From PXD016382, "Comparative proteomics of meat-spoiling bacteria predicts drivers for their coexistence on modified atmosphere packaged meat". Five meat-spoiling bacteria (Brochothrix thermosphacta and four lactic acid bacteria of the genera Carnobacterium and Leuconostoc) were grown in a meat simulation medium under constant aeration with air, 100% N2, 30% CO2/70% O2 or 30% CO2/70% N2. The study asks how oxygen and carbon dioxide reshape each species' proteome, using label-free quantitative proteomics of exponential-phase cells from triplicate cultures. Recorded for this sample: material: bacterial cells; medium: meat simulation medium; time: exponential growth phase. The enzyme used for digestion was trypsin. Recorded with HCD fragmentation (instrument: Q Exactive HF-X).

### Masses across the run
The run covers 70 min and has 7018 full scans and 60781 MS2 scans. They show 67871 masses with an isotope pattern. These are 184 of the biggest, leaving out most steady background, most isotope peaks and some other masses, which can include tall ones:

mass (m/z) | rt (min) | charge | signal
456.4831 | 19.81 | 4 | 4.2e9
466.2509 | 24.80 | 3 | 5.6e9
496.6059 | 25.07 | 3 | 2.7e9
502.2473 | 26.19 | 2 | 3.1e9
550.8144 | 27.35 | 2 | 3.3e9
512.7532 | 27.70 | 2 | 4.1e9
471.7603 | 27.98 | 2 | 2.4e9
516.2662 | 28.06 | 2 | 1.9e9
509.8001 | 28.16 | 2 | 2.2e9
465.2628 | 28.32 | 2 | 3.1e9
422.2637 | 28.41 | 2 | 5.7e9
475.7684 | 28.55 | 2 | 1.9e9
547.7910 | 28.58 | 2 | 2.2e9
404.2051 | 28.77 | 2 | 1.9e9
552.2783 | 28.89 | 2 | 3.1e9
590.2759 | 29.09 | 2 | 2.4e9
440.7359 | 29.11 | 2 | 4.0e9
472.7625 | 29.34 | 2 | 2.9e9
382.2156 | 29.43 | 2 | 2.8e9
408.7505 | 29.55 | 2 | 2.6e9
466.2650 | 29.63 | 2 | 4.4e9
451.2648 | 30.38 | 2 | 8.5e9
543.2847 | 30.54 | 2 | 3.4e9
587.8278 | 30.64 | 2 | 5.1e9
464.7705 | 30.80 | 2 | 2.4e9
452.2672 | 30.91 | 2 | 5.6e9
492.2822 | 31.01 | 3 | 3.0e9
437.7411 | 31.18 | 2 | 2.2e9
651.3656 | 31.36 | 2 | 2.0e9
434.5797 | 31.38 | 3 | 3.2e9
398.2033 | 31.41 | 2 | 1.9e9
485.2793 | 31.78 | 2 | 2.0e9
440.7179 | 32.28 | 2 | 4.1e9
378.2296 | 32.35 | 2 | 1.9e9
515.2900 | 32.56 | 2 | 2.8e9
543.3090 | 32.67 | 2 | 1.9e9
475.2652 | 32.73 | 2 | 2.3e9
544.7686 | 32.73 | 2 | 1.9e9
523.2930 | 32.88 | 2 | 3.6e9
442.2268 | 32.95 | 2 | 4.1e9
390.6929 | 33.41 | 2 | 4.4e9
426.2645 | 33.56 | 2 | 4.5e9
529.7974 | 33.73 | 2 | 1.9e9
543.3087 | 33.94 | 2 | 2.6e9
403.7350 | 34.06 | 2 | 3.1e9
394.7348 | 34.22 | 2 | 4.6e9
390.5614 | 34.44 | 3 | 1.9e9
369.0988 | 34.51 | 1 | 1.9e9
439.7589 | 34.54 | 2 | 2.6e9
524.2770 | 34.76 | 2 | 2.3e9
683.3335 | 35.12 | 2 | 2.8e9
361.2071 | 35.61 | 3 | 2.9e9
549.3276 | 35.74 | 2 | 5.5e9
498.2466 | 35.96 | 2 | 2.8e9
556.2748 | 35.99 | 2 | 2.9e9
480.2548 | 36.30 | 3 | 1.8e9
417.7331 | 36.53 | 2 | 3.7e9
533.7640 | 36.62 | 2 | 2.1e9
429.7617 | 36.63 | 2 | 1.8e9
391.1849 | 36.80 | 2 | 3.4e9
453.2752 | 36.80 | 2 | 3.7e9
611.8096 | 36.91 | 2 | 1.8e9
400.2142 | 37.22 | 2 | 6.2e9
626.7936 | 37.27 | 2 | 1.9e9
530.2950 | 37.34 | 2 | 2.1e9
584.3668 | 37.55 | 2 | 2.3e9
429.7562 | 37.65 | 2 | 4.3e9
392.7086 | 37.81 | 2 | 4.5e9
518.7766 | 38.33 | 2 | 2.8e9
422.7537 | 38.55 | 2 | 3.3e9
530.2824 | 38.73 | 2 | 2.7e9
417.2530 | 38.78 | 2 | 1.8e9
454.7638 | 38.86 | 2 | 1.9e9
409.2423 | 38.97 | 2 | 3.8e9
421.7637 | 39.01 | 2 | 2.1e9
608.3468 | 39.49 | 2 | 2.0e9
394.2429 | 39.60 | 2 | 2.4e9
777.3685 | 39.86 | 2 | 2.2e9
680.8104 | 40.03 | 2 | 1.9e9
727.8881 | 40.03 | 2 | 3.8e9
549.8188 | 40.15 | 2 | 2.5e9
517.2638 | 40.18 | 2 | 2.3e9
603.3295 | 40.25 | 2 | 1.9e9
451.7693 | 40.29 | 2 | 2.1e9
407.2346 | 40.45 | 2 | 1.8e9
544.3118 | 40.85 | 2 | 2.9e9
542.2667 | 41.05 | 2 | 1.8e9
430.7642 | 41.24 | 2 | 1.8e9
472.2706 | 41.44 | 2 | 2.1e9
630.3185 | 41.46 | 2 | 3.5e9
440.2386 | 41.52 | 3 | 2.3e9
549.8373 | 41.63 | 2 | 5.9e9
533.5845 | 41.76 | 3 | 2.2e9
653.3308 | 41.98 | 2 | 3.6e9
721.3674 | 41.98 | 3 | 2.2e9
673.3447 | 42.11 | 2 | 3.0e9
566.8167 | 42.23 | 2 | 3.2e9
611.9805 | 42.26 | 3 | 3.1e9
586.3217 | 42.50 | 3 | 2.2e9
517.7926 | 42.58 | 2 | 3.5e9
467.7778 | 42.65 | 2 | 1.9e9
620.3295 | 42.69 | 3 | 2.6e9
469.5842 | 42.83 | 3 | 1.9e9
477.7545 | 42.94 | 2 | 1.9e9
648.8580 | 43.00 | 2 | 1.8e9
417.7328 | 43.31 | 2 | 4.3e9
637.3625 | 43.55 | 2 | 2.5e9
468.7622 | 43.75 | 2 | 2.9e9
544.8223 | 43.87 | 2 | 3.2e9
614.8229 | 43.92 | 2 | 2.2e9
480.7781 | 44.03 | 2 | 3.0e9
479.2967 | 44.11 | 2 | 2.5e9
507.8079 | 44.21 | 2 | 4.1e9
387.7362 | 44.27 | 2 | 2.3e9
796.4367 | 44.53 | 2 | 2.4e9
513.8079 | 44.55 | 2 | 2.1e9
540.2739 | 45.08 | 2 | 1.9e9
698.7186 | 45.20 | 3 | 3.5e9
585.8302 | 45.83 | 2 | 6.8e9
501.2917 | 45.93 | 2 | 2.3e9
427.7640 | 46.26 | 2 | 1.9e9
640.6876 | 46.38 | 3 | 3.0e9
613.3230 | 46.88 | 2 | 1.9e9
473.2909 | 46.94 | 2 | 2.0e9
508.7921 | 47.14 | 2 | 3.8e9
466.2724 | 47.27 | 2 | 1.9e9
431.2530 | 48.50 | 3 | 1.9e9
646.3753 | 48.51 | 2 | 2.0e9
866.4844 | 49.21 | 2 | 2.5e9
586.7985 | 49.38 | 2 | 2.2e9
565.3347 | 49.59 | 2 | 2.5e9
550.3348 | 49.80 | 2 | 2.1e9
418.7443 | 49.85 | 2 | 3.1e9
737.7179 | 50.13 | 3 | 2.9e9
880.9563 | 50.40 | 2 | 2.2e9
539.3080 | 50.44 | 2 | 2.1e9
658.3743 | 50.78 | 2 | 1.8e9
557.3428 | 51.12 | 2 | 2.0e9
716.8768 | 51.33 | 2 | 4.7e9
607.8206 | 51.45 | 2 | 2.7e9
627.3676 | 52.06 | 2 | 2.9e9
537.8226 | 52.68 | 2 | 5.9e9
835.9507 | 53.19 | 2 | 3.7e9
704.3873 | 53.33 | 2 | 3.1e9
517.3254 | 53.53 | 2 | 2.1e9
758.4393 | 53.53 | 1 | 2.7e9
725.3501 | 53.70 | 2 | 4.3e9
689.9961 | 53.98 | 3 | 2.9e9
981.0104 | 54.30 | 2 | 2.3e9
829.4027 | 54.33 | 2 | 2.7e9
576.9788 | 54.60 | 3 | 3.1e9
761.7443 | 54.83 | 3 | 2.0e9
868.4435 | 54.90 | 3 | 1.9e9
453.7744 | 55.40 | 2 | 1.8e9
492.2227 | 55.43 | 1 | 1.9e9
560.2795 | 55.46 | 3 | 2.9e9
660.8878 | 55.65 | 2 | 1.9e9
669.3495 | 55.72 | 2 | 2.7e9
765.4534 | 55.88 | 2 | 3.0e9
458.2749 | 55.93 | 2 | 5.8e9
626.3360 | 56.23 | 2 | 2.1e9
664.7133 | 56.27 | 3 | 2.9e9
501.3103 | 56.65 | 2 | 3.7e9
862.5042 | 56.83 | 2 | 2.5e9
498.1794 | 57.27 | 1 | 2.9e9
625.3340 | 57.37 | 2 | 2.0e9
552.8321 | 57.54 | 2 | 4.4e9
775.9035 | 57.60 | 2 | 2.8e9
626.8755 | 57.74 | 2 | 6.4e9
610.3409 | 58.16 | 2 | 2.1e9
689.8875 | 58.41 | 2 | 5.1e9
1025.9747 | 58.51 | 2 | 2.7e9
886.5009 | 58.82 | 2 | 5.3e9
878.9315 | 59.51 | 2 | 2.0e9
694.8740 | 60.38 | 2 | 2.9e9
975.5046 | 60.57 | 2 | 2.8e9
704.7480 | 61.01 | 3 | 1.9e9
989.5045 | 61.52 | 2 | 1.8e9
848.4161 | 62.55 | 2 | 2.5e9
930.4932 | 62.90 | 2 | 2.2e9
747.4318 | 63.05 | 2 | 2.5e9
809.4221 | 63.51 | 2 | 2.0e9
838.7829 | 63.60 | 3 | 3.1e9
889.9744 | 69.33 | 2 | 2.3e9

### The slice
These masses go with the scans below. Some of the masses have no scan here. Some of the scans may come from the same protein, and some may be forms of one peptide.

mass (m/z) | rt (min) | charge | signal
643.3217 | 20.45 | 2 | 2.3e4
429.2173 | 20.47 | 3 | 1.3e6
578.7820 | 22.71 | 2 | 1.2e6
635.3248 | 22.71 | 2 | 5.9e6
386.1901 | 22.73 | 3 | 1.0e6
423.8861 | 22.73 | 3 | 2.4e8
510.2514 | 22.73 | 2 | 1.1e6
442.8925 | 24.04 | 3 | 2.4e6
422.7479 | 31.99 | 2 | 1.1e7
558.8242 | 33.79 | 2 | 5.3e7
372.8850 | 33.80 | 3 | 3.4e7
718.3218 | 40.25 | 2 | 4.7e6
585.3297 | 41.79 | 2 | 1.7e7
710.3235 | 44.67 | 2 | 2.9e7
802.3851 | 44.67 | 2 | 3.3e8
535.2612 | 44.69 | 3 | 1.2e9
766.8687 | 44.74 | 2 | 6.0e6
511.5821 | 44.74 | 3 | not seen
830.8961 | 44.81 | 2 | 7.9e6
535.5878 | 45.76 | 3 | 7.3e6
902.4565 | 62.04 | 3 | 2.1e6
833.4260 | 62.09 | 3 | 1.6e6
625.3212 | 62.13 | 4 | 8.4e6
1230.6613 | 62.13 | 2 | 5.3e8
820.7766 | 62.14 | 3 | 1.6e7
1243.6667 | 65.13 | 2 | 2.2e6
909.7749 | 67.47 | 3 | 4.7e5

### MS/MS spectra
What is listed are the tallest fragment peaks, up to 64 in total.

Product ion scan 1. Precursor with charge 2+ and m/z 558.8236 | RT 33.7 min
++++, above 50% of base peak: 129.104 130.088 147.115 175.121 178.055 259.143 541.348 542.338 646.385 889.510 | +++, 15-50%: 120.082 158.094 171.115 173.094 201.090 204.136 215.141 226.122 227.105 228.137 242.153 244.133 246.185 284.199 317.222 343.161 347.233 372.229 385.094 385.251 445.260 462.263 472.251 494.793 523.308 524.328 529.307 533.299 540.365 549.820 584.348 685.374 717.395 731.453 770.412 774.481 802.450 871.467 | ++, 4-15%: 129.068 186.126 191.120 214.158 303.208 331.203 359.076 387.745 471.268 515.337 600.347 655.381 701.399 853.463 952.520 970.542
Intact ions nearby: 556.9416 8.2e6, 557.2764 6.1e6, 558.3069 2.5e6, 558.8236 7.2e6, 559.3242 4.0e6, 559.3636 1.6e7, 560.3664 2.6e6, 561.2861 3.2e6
Best hit: AGVDKLADTVK
Probability correct: 0.99
Runners-up: nothing close
Protein: Chaperonin GroEL (groL, A0AB35G257)
Peak labels:
147.115 → y1
246.185 → y2
347.233 → y3
462.263 → y4
533.299 → y5
646.385 → y6
774.481 → y7
387.745 → y7^2
889.510 → y8
445.260 → y8^2
494.793 → y9^2
523.308 → y10^2
129.068 → b2
228.137 → b3
343.161 → b4
471.268 → b5
584.348 → b6
655.381 → b7
770.412 → b8
871.467 → b9
970.542 → b10
129.104 → y1-H2O
130.088 → y1-NH3
952.520 → b10-H2O
549.820 → precursor-H2O^2

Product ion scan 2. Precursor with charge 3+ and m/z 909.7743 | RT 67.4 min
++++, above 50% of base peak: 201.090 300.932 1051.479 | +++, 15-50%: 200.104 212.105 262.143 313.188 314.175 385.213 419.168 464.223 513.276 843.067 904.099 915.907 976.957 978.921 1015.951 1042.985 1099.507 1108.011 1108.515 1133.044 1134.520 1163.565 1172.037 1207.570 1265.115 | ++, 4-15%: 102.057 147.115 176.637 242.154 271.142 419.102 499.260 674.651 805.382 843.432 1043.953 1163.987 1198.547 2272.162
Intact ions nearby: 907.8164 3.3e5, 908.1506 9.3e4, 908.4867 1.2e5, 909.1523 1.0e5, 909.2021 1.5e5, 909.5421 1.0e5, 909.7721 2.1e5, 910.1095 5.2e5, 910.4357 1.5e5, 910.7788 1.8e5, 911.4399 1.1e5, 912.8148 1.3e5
Best hit: AEIAQIASISASNEEVGELIAEAMDK, carrying a calcium ion in place of two protons (+37.947 Da) at an undetermined site
Probability correct: 0.40
Runners-up: another sequence or form (0.60)
Protein: Chaperonin GroEL (groL, A0AB35G257), if the peptide is right
Peak labels:
147.115 → y1
262.143 → y2
464.223 → y4
915.907 → y17^2
1015.951 → y19^2
1051.479 → y20^2
1108.011 → y21^2
1207.570 → y23^2
805.382 → y23^3
201.090 → b2
314.175 → b3
385.213 → b4
513.276 → b5
1099.507 → y21-NH3^2
904.099 → precursor-NH3^3
200.104 → int. AQ
242.154 → int. QI
313.188 → int. IAQ
102.057 → imm. E
1108.515 → y21^2 isotope

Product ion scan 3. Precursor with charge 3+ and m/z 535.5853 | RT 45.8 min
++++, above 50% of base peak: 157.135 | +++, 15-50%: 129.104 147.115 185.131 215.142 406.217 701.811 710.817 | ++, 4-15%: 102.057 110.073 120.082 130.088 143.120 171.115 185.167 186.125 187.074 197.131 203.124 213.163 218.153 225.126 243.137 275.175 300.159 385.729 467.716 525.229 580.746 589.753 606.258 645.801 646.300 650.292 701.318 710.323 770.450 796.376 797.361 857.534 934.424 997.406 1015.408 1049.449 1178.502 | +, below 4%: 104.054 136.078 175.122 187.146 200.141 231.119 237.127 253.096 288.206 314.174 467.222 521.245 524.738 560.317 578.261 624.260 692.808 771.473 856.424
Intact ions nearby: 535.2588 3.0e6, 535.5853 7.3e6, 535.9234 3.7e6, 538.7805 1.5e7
Best hit: AIELEDHFEN[Deamidated]MGAK
Probability correct: 0.99
Runners-up: nothing close
Protein: Chaperonin GroEL (groL, A0AB35G257)
Peak labels:
147.115 → y1
218.153 → y2
275.175 → y3
406.217 → y4
521.245 → y5
650.292 → y6
797.361 → y7
934.424 → y8
467.716 → y8^2
1049.449 → y9
525.229 → y9^2
1178.502 → y10
589.753 → y10^2
646.300 → y11^2
710.817 → y12^2
185.131 → b2
314.174 → b3
129.104 → y1-H2O
130.088 → y1-NH3
200.141 → y2-H2O
580.746 → y10-H2O^2
701.811 → y12-H2O^2
157.135 → a2
215.142 → int. IE-CO
225.126 → int. IE-H2O
243.137 → int. IE
253.096 → int. DH
102.057 → imm. E
104.054 → imm. M
110.073 → imm. H
120.082 → imm. F

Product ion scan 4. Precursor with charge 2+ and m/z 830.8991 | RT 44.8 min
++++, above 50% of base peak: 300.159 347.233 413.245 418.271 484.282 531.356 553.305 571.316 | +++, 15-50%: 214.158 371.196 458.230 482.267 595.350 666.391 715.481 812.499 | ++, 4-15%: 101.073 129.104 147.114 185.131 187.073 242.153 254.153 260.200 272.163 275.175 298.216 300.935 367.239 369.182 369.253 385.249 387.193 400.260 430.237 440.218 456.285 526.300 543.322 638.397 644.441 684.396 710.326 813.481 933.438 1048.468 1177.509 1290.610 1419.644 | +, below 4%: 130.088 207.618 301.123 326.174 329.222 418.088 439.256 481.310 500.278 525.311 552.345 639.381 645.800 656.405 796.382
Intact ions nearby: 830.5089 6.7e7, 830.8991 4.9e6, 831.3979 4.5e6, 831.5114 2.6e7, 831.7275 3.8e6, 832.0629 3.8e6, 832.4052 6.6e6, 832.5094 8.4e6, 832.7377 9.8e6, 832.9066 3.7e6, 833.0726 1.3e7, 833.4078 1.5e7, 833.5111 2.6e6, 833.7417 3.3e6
Best hit: [Carbamidomethyl]-AIELEDHFENMGAK
Probability correct: 0.75
Runners-up: another sequence or form (0.25)
Protein: Chaperonin GroEL (groL, A0AB35G257), if the peptide is right
Peak labels:
147.114 → y1
275.175 → y3
796.382 → y7
933.438 → y8
1048.468 → y9
1177.509 → y10
645.800 → y11^2
1419.644 → y12
710.326 → y12^2
242.153 → b2
371.196 → b3
484.282 → b4
129.104 → y1-H2O
130.088 → y1-NH3
101.073 → a1
214.158 → a2
456.285 → a4

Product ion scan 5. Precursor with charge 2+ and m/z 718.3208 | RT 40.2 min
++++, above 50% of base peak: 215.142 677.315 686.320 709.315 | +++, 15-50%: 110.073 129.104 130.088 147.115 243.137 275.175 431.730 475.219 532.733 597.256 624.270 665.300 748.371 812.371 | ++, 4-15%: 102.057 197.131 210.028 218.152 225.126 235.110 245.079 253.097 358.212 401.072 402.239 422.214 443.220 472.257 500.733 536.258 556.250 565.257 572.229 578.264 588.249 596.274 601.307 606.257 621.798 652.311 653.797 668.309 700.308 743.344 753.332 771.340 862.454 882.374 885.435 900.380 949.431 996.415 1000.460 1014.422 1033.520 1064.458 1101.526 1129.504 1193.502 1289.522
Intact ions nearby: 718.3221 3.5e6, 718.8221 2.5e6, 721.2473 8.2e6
Relative to scan 3, this peptide measures about 169.11 Da lighter. Shared peaks include that scan's y1, y2 and y3.
Best hit: ELEDHFENM[Oxidation]GAK
Probability correct: 0.99
Runners-up: nothing close
Protein: Chaperonin GroEL (groL, A0AB35G257)
Peak labels:
147.115 → y1
218.152 → y2
275.175 → y3
422.214 → y4
536.258 → y5
665.300 → y6
812.371 → y7
949.431 → y8
475.219 → y8^2
1064.458 → y9
532.733 → y9^2
1193.502 → y10
597.256 → y10^2
653.797 → y11^2
243.137 → b2
624.270 → b5
771.340 → b6
900.380 → b7
1014.422 → b8
1289.522 → b11
129.104 → y1-H2O
130.088 → y1-NH3
358.212 → y4-CH4SO
472.257 → y5-CH4SO
748.371 → y7-CH4SO
885.435 → y8-CH4SO
443.220 → y8-CH4SO^2
1000.460 → y9-CH4SO
500.733 → y9-CH4SO^2
1129.504 → y10-CH4SO
565.257 → y10-CH4SO^2
588.249 → y10-H2O^2
621.798 → y11-CH4SO^2
225.126 → b2-H2O
606.257 → b5-H2O
753.332 → b6-H2O
882.374 → b7-H2O
996.415 → b8-H2O
572.229 → b9-H2O^2
102.057 → a1
215.142 → a2
596.274 → a5
743.344 → a6
686.320 → precursor-CH4SO^2
709.315 → precursor-H2O^2
245.079 → int. ED
253.097 → int. DH
110.073 → imm. H

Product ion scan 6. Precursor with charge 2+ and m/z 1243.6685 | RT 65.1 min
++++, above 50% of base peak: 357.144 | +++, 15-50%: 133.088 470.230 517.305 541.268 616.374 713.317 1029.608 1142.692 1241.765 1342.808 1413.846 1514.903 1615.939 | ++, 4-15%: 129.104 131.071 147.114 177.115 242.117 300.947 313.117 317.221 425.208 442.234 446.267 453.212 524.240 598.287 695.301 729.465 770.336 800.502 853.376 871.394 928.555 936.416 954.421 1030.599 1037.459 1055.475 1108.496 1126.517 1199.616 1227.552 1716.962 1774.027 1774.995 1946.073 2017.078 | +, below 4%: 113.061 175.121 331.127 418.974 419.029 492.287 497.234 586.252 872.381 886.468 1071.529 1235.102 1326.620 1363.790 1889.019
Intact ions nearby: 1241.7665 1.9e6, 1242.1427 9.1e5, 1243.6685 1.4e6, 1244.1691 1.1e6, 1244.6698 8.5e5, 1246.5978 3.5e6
Best hit: [Delta:H(2)C(2)]-TNDIAGDGTTTATVLTQAIVAEGLK
Probability correct: 0.85
Runners-up: another sequence or form (0.15)
Protein: Chaperonin GroEL (groL, A0AB35G257)
Peak labels:
147.114 → y1
317.221 → y3
446.267 → y4
517.305 → y5
616.374 → y6
729.465 → y7
800.502 → y8
928.555 → y9
1029.608 → y10
1142.692 → y11
1241.765 → y12
1342.808 → y13
1413.846 → y14
1514.903 → y15
1615.939 → y16
1774.027 → y18
1889.019 → y19
1946.073 → y20
2017.078 → y21
242.117 → b2
357.144 → b3
470.230 → b4
541.268 → b5
598.287 → b6
713.317 → b7
770.336 → b8
871.394 → b9
129.104 → y1-H2O
453.212 → b4-NH3
524.240 → b5-NH3
695.301 → b7-H2O
853.376 → b9-H2O
954.421 → b10-H2O
1055.475 → b11-H2O
1126.517 → b12-H2O
1227.552 → b13-H2O
1326.620 → b14-H2O
442.234 → a4
331.127 → int. GDGT

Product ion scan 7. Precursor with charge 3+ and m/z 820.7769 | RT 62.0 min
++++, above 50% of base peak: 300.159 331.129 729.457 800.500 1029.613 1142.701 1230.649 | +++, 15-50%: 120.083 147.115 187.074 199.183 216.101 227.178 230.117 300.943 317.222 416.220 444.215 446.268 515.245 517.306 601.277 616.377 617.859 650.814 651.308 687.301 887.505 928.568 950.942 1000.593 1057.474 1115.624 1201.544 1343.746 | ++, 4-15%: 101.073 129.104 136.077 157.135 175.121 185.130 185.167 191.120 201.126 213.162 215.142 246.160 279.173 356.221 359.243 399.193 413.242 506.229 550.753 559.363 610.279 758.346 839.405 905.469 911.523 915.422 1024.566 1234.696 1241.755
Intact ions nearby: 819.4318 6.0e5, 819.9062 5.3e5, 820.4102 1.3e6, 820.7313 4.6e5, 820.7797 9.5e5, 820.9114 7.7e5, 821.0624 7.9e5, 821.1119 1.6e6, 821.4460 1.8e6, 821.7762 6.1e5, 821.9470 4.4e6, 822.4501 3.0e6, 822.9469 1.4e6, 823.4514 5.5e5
Relative to scan 6, the neutral mass is about 26.01 Da lighter. The peaks in common include that scan's y5, y6, y7, y8, y9, y10, y11 and y12. Moved by the same mass: scan 6's b2 to 216.101, b3 to 331.129, b4 to 444.215, b5 to 515.245, b7 to 687.301.
Best hit: TNDIAGDGTTTATVLTQAIVAEGLK
Probability correct: 0.99
Runners-up: nothing close
Protein: Chaperonin GroEL (groL, A0AB35G257)
Peak labels:
147.115 → y1
317.222 → y3
446.268 → y4
517.306 → y5
616.377 → y6
729.457 → y7
800.500 → y8
928.568 → y9
1029.613 → y10
1142.701 → y11
1241.755 → y12
887.505 → y18^2
216.101 → b2
331.129 → b3
444.215 → b4
515.245 → b5
687.301 → b7
129.104 → y1-H2O
356.221 → y7-H2O^2
911.523 → y9-NH3
1201.544 → b13-H2O
416.220 → a4
157.135 → int. IA-CO
185.130 → int. IA
185.167 → int. VL-CO
187.074 → int. EG
201.126 → int. TV
213.162 → int. VL
215.142 → int. LT
230.117 → int. TQ
300.159 → int. DIA
413.242 → int. IVAE
101.073 → imm. Q

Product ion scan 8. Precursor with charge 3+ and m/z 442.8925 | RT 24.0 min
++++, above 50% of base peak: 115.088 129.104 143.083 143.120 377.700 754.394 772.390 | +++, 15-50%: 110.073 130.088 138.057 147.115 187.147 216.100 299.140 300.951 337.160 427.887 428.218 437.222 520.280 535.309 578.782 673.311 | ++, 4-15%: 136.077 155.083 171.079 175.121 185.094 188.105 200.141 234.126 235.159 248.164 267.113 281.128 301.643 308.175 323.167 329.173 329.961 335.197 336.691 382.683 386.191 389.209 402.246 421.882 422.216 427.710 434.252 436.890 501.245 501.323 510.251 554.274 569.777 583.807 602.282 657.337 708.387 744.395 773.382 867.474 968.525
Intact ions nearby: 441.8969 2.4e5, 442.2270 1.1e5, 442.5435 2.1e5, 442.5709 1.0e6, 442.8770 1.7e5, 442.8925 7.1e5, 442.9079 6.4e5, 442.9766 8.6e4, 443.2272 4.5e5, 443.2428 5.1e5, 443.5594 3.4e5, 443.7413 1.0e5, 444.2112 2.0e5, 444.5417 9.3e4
Best hit: [Carbamidomethyl]-LHEMSHTVSTK
Probability correct: 0.80
Runners-up: LH[Carbamidomethyl]EMSHTVSTK (0.05); another sequence or form (0.15)
Positional isomers that this scan does not fully resolve.
Protein: Chaperonin GroEL (groL, A0AB35G257)
Peak labels, assuming the first:
147.115 → y1
248.164 → y2
335.197 → y3
535.309 → y5
336.691 → y6^2
510.251 → y9^2
578.782 → y10^2
386.191 → y10^3
308.175 → b2
437.222 → b3
129.104 → y1-H2O
130.088 → y1-NH3
501.245 → y9-H2O^2
569.777 → y10-H2O^2
143.120 → a1
436.890 → precursor-H2O^3
389.209 → int. TVST
110.073 → imm. H

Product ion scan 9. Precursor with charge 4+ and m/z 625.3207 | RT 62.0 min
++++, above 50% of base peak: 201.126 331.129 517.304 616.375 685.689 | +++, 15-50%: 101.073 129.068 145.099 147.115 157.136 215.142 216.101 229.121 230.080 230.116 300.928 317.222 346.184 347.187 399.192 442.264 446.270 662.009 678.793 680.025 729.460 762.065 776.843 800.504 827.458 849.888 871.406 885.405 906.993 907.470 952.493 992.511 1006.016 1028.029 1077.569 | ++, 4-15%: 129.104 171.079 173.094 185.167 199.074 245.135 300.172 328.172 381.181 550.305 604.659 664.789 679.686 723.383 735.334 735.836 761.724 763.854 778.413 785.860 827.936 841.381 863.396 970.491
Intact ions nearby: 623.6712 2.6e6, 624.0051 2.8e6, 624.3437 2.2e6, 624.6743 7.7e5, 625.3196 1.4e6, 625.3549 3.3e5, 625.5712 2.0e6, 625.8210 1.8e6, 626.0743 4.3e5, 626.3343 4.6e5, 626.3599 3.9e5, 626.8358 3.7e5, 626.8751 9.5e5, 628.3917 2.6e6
Best hit: TNDIAGDGTTTATVLTQAIVAEGLK with a calcium ion in place of two protons (+37.947 Da) (unlocalised)
Probability correct: 0.40
Runners-up: another sequence or form (0.60)
Protein: Chaperonin GroEL (groL, A0AB35G257), if the peptide is right
Peak labels:
147.115 → y1
317.222 → y3
446.270 → y4
517.304 → y5
616.375 → y6
729.460 → y7
800.504 → y8
992.511 → y20^2
1028.029 → y21^2
216.101 → b2
331.129 → b3
129.104 → y1-H2O
199.074 → b2-NH3
101.073 → imm. Q

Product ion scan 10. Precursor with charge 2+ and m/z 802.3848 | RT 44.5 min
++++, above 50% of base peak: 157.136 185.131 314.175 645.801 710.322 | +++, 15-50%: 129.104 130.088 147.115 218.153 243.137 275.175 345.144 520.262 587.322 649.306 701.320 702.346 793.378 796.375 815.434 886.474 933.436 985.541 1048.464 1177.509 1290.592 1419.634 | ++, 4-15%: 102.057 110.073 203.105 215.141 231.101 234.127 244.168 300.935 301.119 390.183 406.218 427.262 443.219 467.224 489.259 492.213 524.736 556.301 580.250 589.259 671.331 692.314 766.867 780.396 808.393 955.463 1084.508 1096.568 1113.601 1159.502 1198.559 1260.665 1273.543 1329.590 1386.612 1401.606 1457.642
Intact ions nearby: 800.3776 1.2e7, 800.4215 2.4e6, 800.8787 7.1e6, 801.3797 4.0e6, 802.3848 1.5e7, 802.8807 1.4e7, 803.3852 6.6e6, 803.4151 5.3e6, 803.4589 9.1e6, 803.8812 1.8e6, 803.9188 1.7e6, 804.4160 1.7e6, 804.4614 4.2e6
Relative to scan 3, this peptide measures about 0.98 Da lighter. Recurring here: that scan's b2, b3, y1, y2, y3 and y4. Shifted by that mass, divided by the ion's charge: that scan's y5 to 520.262, y6 to 649.306, y7 to 796.375, y8 to 933.436, y8^2 to 467.224.
Best hit: AIELEDHFENMGAK
Probability correct: 0.99
Runners-up: nothing close
Protein: Chaperonin GroEL (groL, A0AB35G257)
Peak labels:
147.115 → y1
218.153 → y2
275.175 → y3
406.218 → y4
520.262 → y5
649.306 → y6
796.375 → y7
933.436 → y8
467.224 → y8^2
1048.464 → y9
524.736 → y9^2
1177.509 → y10
589.259 → y10^2
1290.592 → y11
645.801 → y11^2
1419.634 → y12
710.322 → y12^2
766.867 → y13^2
185.131 → b2
314.175 → b3
427.262 → b4
556.301 → b5
671.331 → b6
808.393 → b7
955.463 → b8
1084.508 → b9
1198.559 → b10
1329.590 → b11
1386.612 → b12
1457.642 → b13
129.104 → y1-H2O
130.088 → y1-NH3
1159.502 → y10-H2O
580.250 → y10-H2O^2
701.320 → y12-H2O^2
157.136 → a2
780.396 → a7
793.378 → precursor-H2O^2
215.141 → int. IE-CO
243.137 → int. IE
102.057 → imm. E
110.073 → imm. H
Further peaks fit a co-eluting peptide: TENFQVAIDGPASAGK (2+, m/z 802.92): b2 231.101, b3 345.144, b4 492.213, y7 587.322, y8 702.346, y9 815.434, y10 886.474, y11 985.541, y12 1113.601, y13 1260.665

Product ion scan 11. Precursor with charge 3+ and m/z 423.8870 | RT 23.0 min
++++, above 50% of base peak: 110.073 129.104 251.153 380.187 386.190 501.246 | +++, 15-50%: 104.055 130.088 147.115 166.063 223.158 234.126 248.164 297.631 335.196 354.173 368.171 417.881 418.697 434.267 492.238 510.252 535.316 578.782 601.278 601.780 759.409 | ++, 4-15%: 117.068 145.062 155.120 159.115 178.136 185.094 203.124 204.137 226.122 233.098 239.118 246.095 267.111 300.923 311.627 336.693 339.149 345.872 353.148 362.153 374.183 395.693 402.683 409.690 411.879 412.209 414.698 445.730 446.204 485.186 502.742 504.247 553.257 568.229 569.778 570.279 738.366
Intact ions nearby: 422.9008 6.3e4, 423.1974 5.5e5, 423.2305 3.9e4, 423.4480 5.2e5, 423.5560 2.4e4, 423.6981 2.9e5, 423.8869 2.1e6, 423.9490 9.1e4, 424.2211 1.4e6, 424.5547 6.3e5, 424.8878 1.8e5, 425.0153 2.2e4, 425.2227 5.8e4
Best hit: LHEMSHTVSTK
Probability correct: 0.99
Runners-up: nothing close
Protein: Chaperonin GroEL (groL, A0AB35G257)
Peak labels:
147.115 → y1
248.164 → y2
335.196 → y3
434.267 → y4
535.316 → y5
336.693 → y6^2
759.409 → y7
445.730 → y8^2
510.252 → y9^2
578.782 → y10^2
386.190 → y10^3
251.153 → b2
368.171 → b6^2
418.697 → b7^2
129.104 → y1-H2O
130.088 → y1-NH3
501.246 → y9-H2O^2
569.778 → y10-H2O^2
409.690 → b7-H2O^2
502.742 → b9-H2O^2
223.158 → a2
417.881 → precursor-H2O^3
239.118 → int. HT
267.111 → int. HE
485.186 → int. HEMS
104.055 → imm. M
110.073 → imm. H
570.279 → y10-H2O^2 isotope

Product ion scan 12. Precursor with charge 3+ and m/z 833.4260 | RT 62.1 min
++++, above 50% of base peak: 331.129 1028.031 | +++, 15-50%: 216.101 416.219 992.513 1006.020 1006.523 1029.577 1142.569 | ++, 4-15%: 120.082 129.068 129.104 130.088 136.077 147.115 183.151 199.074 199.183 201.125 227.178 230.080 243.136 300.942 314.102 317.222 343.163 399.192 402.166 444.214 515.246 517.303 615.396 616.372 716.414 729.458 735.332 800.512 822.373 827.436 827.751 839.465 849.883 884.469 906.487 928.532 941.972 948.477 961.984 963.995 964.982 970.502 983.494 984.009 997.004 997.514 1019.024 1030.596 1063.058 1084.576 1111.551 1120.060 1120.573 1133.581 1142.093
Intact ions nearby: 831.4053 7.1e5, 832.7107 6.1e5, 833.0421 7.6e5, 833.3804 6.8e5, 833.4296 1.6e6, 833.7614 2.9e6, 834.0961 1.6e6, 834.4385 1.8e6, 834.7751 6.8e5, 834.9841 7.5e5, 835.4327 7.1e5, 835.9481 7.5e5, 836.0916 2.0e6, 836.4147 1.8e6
Best hit: no confident match

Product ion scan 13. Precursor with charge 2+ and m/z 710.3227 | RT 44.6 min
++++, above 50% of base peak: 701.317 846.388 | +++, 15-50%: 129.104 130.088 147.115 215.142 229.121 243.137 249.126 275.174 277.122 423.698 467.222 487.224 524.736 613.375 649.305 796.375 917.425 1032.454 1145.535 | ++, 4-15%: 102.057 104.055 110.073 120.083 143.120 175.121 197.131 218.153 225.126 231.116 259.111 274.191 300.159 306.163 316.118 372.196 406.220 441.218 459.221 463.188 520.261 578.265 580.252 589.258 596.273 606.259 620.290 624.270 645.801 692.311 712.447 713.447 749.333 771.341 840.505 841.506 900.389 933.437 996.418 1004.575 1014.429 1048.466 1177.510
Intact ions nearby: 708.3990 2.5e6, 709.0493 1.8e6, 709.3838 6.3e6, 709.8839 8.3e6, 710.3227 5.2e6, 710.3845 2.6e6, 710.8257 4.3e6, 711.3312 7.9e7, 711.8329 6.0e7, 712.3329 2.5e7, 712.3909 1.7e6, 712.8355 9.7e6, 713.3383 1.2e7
Relative to scan 5, the neutral mass is about 16.00 Da lighter. Recurring here: scan 5's b2, b5, b6, b7, b8, y1, y2 and y3. Moved by the same mass: that scan's y4 to 406.220, y5 to 520.261, y6 to 649.305, y7 to 796.375, y8 to 933.437.
Best hit: ELEDHFENMGAK
Probability correct: 0.99
Runners-up: nothing close
Protein: Chaperonin GroEL (groL, A0AB35G257)
Peak labels:
147.115 → y1
218.153 → y2
275.174 → y3
406.220 → y4
520.261 → y5
649.305 → y6
796.375 → y7
933.437 → y8
467.222 → y8^2
1048.466 → y9
524.736 → y9^2
1177.510 → y10
589.258 → y10^2
645.801 → y11^2
243.137 → b2
624.270 → b5
771.341 → b6
900.389 → b7
1014.429 → b8
129.104 → y1-H2O
130.088 → y1-NH3
580.252 → y10-H2O^2
225.126 → b2-H2O
606.259 → b5-H2O
996.418 → b8-H2O
102.057 → a1
215.142 → a2
596.273 → a5
701.317 → precursor-H2O^2
249.126 → int. FE-CO
259.111 → int. FE-H2O
277.122 → int. FE
104.055 → imm. M
110.073 → imm. H
120.083 → imm. F

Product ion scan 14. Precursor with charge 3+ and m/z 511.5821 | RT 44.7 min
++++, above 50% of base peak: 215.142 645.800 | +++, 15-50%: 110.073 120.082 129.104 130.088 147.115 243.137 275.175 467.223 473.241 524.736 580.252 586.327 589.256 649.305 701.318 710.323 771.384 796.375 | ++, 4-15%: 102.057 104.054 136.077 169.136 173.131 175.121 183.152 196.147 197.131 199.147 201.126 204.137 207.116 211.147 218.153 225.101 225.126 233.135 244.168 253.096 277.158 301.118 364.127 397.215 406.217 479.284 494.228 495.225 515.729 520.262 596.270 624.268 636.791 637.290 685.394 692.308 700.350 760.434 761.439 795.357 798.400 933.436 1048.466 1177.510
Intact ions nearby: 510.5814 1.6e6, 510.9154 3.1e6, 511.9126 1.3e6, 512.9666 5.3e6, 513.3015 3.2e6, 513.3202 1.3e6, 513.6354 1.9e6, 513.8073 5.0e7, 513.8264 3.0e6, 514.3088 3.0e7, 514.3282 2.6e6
Against scan 10, this peptide measures about 71.03 Da lighter. Recurring here: scan 10's y8, y8^2, y9, y9^2, y10, y10^2, y11^2 and y12^2. Shifted by that mass: that scan's b3 to 243.137 (b2 here).
Best hit: IELEDHFENMGAK
Probability correct: 0.99
Runners-up: nothing close
Protein: Chaperonin GroEL (groL, A0AB35G257)
Peak labels:
147.115 → y1
218.153 → y2
275.175 → y3
406.217 → y4
520.262 → y5
649.305 → y6
796.375 → y7
933.436 → y8
467.223 → y8^2
1048.466 → y9
524.736 → y9^2
1177.510 → y10
589.256 → y10^2
645.800 → y11^2
710.323 → y12^2
243.137 → b2
129.104 → y1-H2O
130.088 → y1-NH3
201.126 → y2-NH3
515.729 → y9-H2O^2
580.252 → y10-H2O^2
636.791 → y11-H2O^2
637.290 → y11-NH3^2
701.318 → y12-H2O^2
225.126 → b2-H2O
215.142 → a2
225.101 → int. DH-CO
253.096 → int. DH
495.225 → int. LEDH
102.057 → imm. E
104.054 → imm. M
110.073 → imm. H
120.082 → imm. F

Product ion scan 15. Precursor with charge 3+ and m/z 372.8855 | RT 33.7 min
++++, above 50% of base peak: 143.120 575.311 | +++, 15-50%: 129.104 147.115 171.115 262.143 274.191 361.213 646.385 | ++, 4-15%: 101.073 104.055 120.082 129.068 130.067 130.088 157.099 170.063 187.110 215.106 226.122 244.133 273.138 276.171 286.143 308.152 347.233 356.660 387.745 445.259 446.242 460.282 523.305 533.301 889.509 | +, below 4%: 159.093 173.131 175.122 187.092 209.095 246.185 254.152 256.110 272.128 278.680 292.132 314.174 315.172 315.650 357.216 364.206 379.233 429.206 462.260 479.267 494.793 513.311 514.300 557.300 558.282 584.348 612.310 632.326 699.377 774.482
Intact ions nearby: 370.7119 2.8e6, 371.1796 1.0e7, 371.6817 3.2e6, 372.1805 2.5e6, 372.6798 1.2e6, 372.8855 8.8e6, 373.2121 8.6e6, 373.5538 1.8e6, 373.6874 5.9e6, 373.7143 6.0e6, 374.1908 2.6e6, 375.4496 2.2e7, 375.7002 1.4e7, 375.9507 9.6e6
The same neutral mass as scan 1, at another charge and at about the same time. Shared peaks include scan 1's y5, y6, y7, y7^2, y8, y8^2, y9^2 and y10^2.
Best hit: AGVDKLADTVK
Probability correct: 0.99
Runners-up: nothing close
Protein: Chaperonin GroEL (groL, A0AB35G257)
Peak labels:
147.115 → y1
246.185 → y2
347.233 → y3
462.260 → y4
533.301 → y5
646.385 → y6
774.482 → y7
387.745 → y7^2
889.509 → y8
445.259 → y8^2
494.793 → y9^2
523.305 → y10^2
129.068 → b2
584.348 → b6
129.104 → y1-H2O
130.088 → y1-NH3
379.233 → y7-NH3^2
514.300 → y10-H2O^2
101.073 → a2
272.128 → int. GVD
357.216 → int. DKL

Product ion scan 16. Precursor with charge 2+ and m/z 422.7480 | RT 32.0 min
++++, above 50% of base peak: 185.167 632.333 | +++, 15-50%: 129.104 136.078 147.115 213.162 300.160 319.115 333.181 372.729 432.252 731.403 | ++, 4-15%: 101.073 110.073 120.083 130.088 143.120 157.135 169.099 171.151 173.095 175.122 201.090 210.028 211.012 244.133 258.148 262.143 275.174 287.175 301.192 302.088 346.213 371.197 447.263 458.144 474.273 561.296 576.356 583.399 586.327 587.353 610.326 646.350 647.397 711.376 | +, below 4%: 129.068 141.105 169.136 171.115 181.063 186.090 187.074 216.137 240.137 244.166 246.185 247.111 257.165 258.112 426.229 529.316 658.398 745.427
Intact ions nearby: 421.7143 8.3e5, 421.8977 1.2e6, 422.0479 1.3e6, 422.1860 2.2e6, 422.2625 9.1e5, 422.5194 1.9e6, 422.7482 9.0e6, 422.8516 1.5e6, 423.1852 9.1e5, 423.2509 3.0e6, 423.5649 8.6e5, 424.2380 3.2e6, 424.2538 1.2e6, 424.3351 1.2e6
Best hit: LVAEVAS[Formyl]K
Probability correct: 0.90
Runners-up: nothing close
Protein: Chaperonin GroEL (groL, A0AB35G257)
Peak labels:
147.115 → y1
262.143 → y2
333.181 → y3
432.252 → y4
561.296 → y5
632.333 → y6
731.403 → y7
213.162 → b2
129.104 → y1-H2O
130.088 → y1-NH3
244.133 → y2-H2O
185.167 → a2
143.120 → int. VA-CO
171.115 → int. VA
173.095 → int. AE-CO
187.074 → int. AS[Formyl]
201.090 → int. AE
300.160 → int. VAE
371.197 → int. AEVA

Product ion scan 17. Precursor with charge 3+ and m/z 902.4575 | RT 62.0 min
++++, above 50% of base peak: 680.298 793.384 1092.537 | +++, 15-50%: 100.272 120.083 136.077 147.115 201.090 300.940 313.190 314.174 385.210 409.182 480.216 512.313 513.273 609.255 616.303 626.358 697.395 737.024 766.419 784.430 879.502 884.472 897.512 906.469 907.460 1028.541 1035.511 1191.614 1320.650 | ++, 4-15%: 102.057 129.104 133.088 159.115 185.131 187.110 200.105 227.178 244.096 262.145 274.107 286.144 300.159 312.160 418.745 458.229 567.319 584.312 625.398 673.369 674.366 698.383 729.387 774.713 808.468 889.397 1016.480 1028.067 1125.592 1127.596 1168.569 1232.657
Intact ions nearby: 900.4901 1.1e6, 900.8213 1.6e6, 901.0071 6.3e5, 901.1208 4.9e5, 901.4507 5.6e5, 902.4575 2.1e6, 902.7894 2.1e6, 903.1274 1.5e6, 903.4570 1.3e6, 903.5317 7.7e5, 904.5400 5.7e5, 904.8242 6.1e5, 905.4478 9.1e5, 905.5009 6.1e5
Best hit: AEIAQIASISASNEEVGELIAEAM[Oxidation]DK
Probability correct: 0.99
Runners-up: nothing close
Protein: Chaperonin GroEL (groL, A0AB35G257)
Peak labels:
147.115 → y1
262.145 → y2
409.182 → y3
480.216 → y4
609.255 → y5
680.298 → y6
793.384 → y7
906.469 → y8
1035.511 → y9
1092.537 → y10
1191.614 → y11
1320.650 → y12
201.090 → b2
314.174 → b3
385.210 → b4
513.273 → b5
626.358 → b6
697.395 → b7
784.430 → b8
897.512 → b9
129.104 → y1-H2O
616.303 → y6-CH4SO
729.387 → y7-CH4SO
1028.541 → y10-CH4SO
766.419 → b8-H2O
879.502 → b9-H2O
1125.592 → b12-NH3
185.131 → int. IA
200.105 → int. AQ
227.178 → int. LI
244.096 → int. NE
286.144 → int. EVG
300.159 → int. GEL
313.190 → int. IAQ
102.057 → imm. E

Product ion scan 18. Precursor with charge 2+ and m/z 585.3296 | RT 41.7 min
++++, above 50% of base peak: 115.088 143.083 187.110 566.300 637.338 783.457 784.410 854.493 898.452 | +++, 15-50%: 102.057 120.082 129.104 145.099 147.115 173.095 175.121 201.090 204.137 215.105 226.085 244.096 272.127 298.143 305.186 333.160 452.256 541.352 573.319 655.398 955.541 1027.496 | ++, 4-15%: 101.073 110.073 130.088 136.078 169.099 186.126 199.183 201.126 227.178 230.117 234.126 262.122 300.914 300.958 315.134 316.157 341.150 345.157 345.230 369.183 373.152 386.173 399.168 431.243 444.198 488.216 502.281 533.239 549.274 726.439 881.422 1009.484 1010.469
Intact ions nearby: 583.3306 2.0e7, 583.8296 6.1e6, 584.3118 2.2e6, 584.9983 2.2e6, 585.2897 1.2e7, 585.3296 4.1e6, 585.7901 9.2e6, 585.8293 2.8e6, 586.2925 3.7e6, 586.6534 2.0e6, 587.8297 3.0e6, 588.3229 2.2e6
Best hit: N[Deamidated]VTAGANPVGIR
Probability correct: 0.85
Runners-up: another sequence or form (0.15)
Protein: Chaperonin GroEL (groL, A0AB35G257)
Peak labels:
175.121 → y1
345.230 → y3
541.352 → y5
655.398 → y6
726.439 → y7
783.457 → y8
854.493 → y9
955.541 → y10
215.105 → b2
316.157 → b3
298.143 → b3-H2O
369.183 → b4-H2O
187.110 → a2
230.117 → int. TAG

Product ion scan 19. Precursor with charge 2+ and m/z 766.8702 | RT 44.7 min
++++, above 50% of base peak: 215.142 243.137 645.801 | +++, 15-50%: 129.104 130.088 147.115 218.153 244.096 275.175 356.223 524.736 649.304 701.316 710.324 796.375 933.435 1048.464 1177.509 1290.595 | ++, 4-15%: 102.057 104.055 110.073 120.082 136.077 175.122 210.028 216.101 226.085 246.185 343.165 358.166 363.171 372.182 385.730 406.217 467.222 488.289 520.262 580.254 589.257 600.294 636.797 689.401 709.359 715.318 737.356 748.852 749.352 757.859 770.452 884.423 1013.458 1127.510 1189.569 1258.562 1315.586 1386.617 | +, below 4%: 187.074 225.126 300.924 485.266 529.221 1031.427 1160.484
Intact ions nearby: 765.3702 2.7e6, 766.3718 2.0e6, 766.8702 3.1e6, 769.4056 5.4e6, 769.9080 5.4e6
Same neutral mass as scan 14, at another charge and at about the same time. The peaks in common include scan 14's y8, y8^2, y9, y9^2, y10, y10^2, y11^2 and y12^2.
Best hit: IELEDHFENMGAK
Probability correct: 0.99
Runners-up: nothing close
Protein: Chaperonin GroEL (groL, A0AB35G257)
Peak labels:
147.115 → y1
218.153 → y2
275.175 → y3
406.217 → y4
520.262 → y5
649.304 → y6
796.375 → y7
933.435 → y8
467.222 → y8^2
1048.464 → y9
524.736 → y9^2
1177.509 → y10
589.257 → y10^2
1290.595 → y11
645.801 → y11^2
710.324 → y12^2
243.137 → b2
356.223 → b3
485.266 → b4
600.294 → b5
737.356 → b6
884.423 → b7
1127.510 → b9
1258.562 → b10
1315.586 → b11
1386.617 → b12
129.104 → y1-H2O
130.088 → y1-NH3
1160.484 → y10-NH3
580.254 → y10-H2O^2
636.797 → y11-H2O^2
701.316 → y12-H2O^2
225.126 → b2-H2O
215.142 → a2
709.359 → a6
757.859 → precursor-H2O^2
216.101 → int. EN-CO
226.085 → int. EN-H2O
244.096 → int. EN
358.166 → int. LED
372.182 → int. ELE
102.057 → imm. E
104.055 → imm. M
110.073 → imm. H
120.082 → imm. F

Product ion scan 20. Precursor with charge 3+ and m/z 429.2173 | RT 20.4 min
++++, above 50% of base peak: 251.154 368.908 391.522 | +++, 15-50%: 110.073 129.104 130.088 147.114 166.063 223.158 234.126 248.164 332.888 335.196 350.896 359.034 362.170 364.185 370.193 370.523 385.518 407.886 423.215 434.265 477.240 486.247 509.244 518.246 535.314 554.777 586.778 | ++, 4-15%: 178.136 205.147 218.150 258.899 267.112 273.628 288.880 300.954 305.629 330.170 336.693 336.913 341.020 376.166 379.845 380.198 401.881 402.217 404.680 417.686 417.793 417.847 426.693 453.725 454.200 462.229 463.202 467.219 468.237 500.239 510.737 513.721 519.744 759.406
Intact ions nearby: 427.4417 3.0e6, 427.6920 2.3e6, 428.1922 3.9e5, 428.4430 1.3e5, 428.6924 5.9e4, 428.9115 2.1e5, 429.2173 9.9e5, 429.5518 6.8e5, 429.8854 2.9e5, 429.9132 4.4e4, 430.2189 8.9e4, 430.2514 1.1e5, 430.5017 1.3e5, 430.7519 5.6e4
Against scan 11, this peptide measures about 15.99 Da heavier. Recurring here: scan 11's b2, y1, y2, y3, y4, y5, y6^2 and y7. Shifted by that mass, divided by the ion's charge: scan 11's b6^2 to 376.166, b7^2 to 426.693, y8^2 to 453.725, y9^2 to 518.246, y10^2 to 586.778.
Best hit: LHEM[Oxidation]SHTVSTK
Probability correct: 0.99
Runners-up: nothing close
Protein: Chaperonin GroEL (groL, A0AB35G257)
Peak labels:
147.114 → y1
248.164 → y2
335.196 → y3
434.265 → y4
535.314 → y5
336.693 → y6^2
759.406 → y7
453.725 → y8^2
518.246 → y9^2
586.778 → y10^2
391.522 → y10^3
251.154 → b2
380.198 → b3
376.166 → b6^2
426.693 → b7^2
519.744 → b9^2
129.104 → y1-H2O
130.088 → y1-NH3
486.247 → y9-CH4SO^2
509.244 → y9-H2O^2
554.777 → y10-CH4SO^2
417.686 → b7-H2O^2
467.219 → b8-H2O^2
510.737 → b9-H2O^2
223.158 → a2
407.886 → precursor-CH4SO^3
423.215 → precursor-H2O^3
110.073 → imm. H

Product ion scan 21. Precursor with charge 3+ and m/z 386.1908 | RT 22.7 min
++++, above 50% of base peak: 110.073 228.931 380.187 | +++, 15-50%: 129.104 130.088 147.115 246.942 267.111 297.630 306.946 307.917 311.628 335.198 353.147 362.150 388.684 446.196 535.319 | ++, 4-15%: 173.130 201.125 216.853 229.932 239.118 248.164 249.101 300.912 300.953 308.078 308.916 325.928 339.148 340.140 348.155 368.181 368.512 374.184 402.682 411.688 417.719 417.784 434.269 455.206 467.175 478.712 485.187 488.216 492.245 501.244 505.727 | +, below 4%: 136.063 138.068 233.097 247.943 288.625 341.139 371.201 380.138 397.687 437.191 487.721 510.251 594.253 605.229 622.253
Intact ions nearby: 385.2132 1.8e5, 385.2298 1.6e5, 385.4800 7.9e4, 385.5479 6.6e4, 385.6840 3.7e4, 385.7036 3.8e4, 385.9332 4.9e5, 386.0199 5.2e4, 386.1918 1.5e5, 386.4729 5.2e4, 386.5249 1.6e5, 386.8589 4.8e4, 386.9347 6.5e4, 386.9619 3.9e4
Against scan 11, the neutral mass is about 113.09 Da lighter. The two peak together, so the shorter may have broken off the longer in the ion source. Recurring here: scan 11's y1, y2, y3, y4, y5 and y9^2. Moved by the same mass, divided by the ion's charge: scan 11's b6^2 to 311.628 (b5^2 here), b7^2 to 362.150 (b6^2 here).
Best hit: HEMSHTVSTK
Probability correct: 0.99
Runners-up: nothing close
Protein: Chaperonin GroEL (groL, A0AB35G257)
Peak labels:
147.115 → y1
248.164 → y2
335.198 → y3
434.269 → y4
535.319 → y5
510.251 → y9^2
267.111 → b2
485.187 → b4
622.253 → b5
311.628 → b5^2
362.150 → b6^2
411.688 → b7^2
455.206 → b8^2
505.727 → b9^2
129.104 → y1-H2O
130.088 → y1-NH3
371.201 → y7-H2O^2
501.244 → y9-H2O^2
249.101 → b2-H2O
467.175 → b4-H2O
353.147 → b6-H2O^2
402.682 → b7-H2O^2
446.196 → b8-H2O^2
239.118 → a2
594.253 → a5
380.187 → precursor-H2O^3
173.130 → int. TV-CO
201.125 → int. TV
110.073 → imm. H

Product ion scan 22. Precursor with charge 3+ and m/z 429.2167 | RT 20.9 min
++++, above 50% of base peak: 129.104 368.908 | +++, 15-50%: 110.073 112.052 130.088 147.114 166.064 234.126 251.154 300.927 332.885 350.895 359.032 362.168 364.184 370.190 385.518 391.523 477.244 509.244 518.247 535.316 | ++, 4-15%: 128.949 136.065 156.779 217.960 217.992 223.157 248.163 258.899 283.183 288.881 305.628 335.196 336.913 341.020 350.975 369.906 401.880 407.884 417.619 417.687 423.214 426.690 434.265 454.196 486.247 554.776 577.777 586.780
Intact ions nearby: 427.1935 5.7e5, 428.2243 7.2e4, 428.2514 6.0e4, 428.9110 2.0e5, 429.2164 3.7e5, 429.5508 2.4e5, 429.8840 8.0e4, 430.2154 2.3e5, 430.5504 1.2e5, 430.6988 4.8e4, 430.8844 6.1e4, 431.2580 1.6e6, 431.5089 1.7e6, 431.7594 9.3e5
The same precursor as scan 20 and at about the same time. Recurring here: that scan's y1, y2, y3, y4, y5, y9^2, y10^2 and y10^3.
Best hit: LHEM[Oxidation]SHTVSTK
Probability correct: 0.99
Runners-up: nothing close
Protein: Chaperonin GroEL (groL, A0AB35G257)
Peak labels:
147.114 → y1
248.163 → y2
335.196 → y3
434.265 → y4
535.316 → y5
518.247 → y9^2
586.780 → y10^2
391.523 → y10^3
251.154 → b2
426.690 → b7^2
129.104 → y1-H2O
130.088 → y1-NH3
486.247 → y9-CH4SO^2
509.244 → y9-H2O^2
554.776 → y10-CH4SO^2
577.777 → y10-H2O^2
417.687 → b7-H2O^2
223.157 → a2
407.884 → precursor-CH4SO^3
423.214 → precursor-H2O^3
110.073 → imm. H

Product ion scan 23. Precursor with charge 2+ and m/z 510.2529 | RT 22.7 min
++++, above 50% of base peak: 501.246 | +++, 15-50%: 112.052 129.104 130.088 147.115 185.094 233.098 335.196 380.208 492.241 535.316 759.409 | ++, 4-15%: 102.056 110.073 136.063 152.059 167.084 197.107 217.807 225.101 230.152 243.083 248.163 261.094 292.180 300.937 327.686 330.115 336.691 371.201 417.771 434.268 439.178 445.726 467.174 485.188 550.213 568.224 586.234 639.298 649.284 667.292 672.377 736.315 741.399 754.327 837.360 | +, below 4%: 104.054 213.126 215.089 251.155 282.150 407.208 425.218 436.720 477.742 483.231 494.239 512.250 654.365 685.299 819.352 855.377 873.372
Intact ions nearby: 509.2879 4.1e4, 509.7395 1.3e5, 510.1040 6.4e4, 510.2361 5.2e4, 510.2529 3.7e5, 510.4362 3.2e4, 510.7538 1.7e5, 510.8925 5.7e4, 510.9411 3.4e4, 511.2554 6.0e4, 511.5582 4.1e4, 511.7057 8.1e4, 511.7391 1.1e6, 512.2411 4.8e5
Compared with scan 21, this peptide measures about 137.06 Da lighter. The two peak together, so the shorter may have broken off the longer in the ion source. The peaks in common include that scan's y1, y2, y3, y4 and y5. Shifted by that mass: that scan's b5 to 485.188 (b4 here).
Best hit: EMSHTVSTK
Probability correct: 0.99
Runners-up: nothing close
Protein: Chaperonin GroEL (groL, A0AB35G257)
Peak labels:
147.115 → y1
248.163 → y2
335.196 → y3
434.268 → y4
535.316 → y5
672.377 → y6
336.691 → y6^2
759.409 → y7
380.208 → y7^2
445.726 → y8^2
261.094 → b2
485.188 → b4
586.234 → b5
685.299 → b6
129.104 → y1-H2O
130.088 → y1-NH3
230.152 → y2-H2O
654.365 → y6-H2O
327.686 → y6-H2O^2
741.399 → y7-H2O
371.201 → y7-H2O^2
436.720 → y8-H2O^2
243.083 → b2-H2O
330.115 → b3-H2O
467.174 → b4-H2O
568.224 → b5-H2O
667.292 → b6-H2O
754.327 → b7-H2O
855.377 → b8-H2O
102.056 → a1
233.098 → a2
501.246 → precursor-H2O^2
197.107 → int. SH-CO
225.101 → int. SH
425.218 → int. SHTV
104.054 → imm. M
110.073 → imm. H

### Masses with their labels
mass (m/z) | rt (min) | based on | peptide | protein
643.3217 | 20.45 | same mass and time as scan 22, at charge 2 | LHEM[Oxidation]SHTVSTK | groL
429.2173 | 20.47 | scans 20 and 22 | LHEM[Oxidation]SHTVSTK | groL
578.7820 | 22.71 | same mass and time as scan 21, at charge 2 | HEMSHTVSTK | groL
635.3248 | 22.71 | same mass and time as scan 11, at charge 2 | LHEMSHTVSTK | groL
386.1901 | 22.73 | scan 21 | HEMSHTVSTK | groL
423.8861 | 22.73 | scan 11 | LHEMSHTVSTK | groL
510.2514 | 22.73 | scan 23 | EMSHTVSTK | groL
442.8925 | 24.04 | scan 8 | [Carbamidomethyl]-LHEMSHTVSTK (site uncertain) | groL
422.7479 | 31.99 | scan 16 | LVAEVAS[Formyl]K | groL
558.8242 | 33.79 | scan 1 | AGVDKLADTVK | groL
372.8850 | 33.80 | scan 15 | AGVDKLADTVK | groL
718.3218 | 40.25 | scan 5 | ELEDHFENM[Oxidation]GAK | groL
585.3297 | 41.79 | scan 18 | N[Deamidated]VTAGANPVGIR | groL
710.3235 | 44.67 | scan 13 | ELEDHFENMGAK | groL
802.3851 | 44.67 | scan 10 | AIELEDHFENMGAK | groL
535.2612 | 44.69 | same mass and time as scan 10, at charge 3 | AIELEDHFENMGAK | groL
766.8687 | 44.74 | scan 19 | IELEDHFENMGAK | groL
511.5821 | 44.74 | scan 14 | IELEDHFENMGAK | groL
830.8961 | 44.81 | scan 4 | [Carbamidomethyl]-AIELEDHFENMGAK (uncertain) | groL, if the peptide is right
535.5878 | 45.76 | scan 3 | AIELEDHFEN[Deamidated]MGAK | groL
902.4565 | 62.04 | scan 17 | AEIAQIASISASNEEVGELIAEAM[Oxidation]DK | groL
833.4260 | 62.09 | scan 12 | not assigned | -
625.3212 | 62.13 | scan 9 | TNDIAGDGTTTATVLTQAIVAEGLK + a calcium ion in place of two protons (+37.947 Da) (site open) (only a guess) | groL, if the peptide is right
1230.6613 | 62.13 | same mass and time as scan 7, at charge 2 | TNDIAGDGTTTATVLTQAIVAEGLK | groL
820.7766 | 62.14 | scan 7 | TNDIAGDGTTTATVLTQAIVAEGLK | groL
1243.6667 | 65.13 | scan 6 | [Delta:H(2)C(2)]-TNDIAGDGTTTATVLTQAIVAEGLK | groL
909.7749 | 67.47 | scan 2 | AEIAQIASISASNEEVGELIAEAMDK plus a calcium ion in place of two protons (+37.947 Da), site not determined (only a guess) | groL, if the peptide is right

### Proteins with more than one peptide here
- Scans 1, 3, 5, 6, 7, 8, 10, 11, 13, 14, 15, 16, 17, 18, 19, 20, 21, 22 and 23: 11 peptides of Chaperonin GroEL (groL, A0AB35G257). These scans cover residues 17-27, 58-116 and 130-166 of its 539 residues. Scans 2, 4 and 9 may belong here too.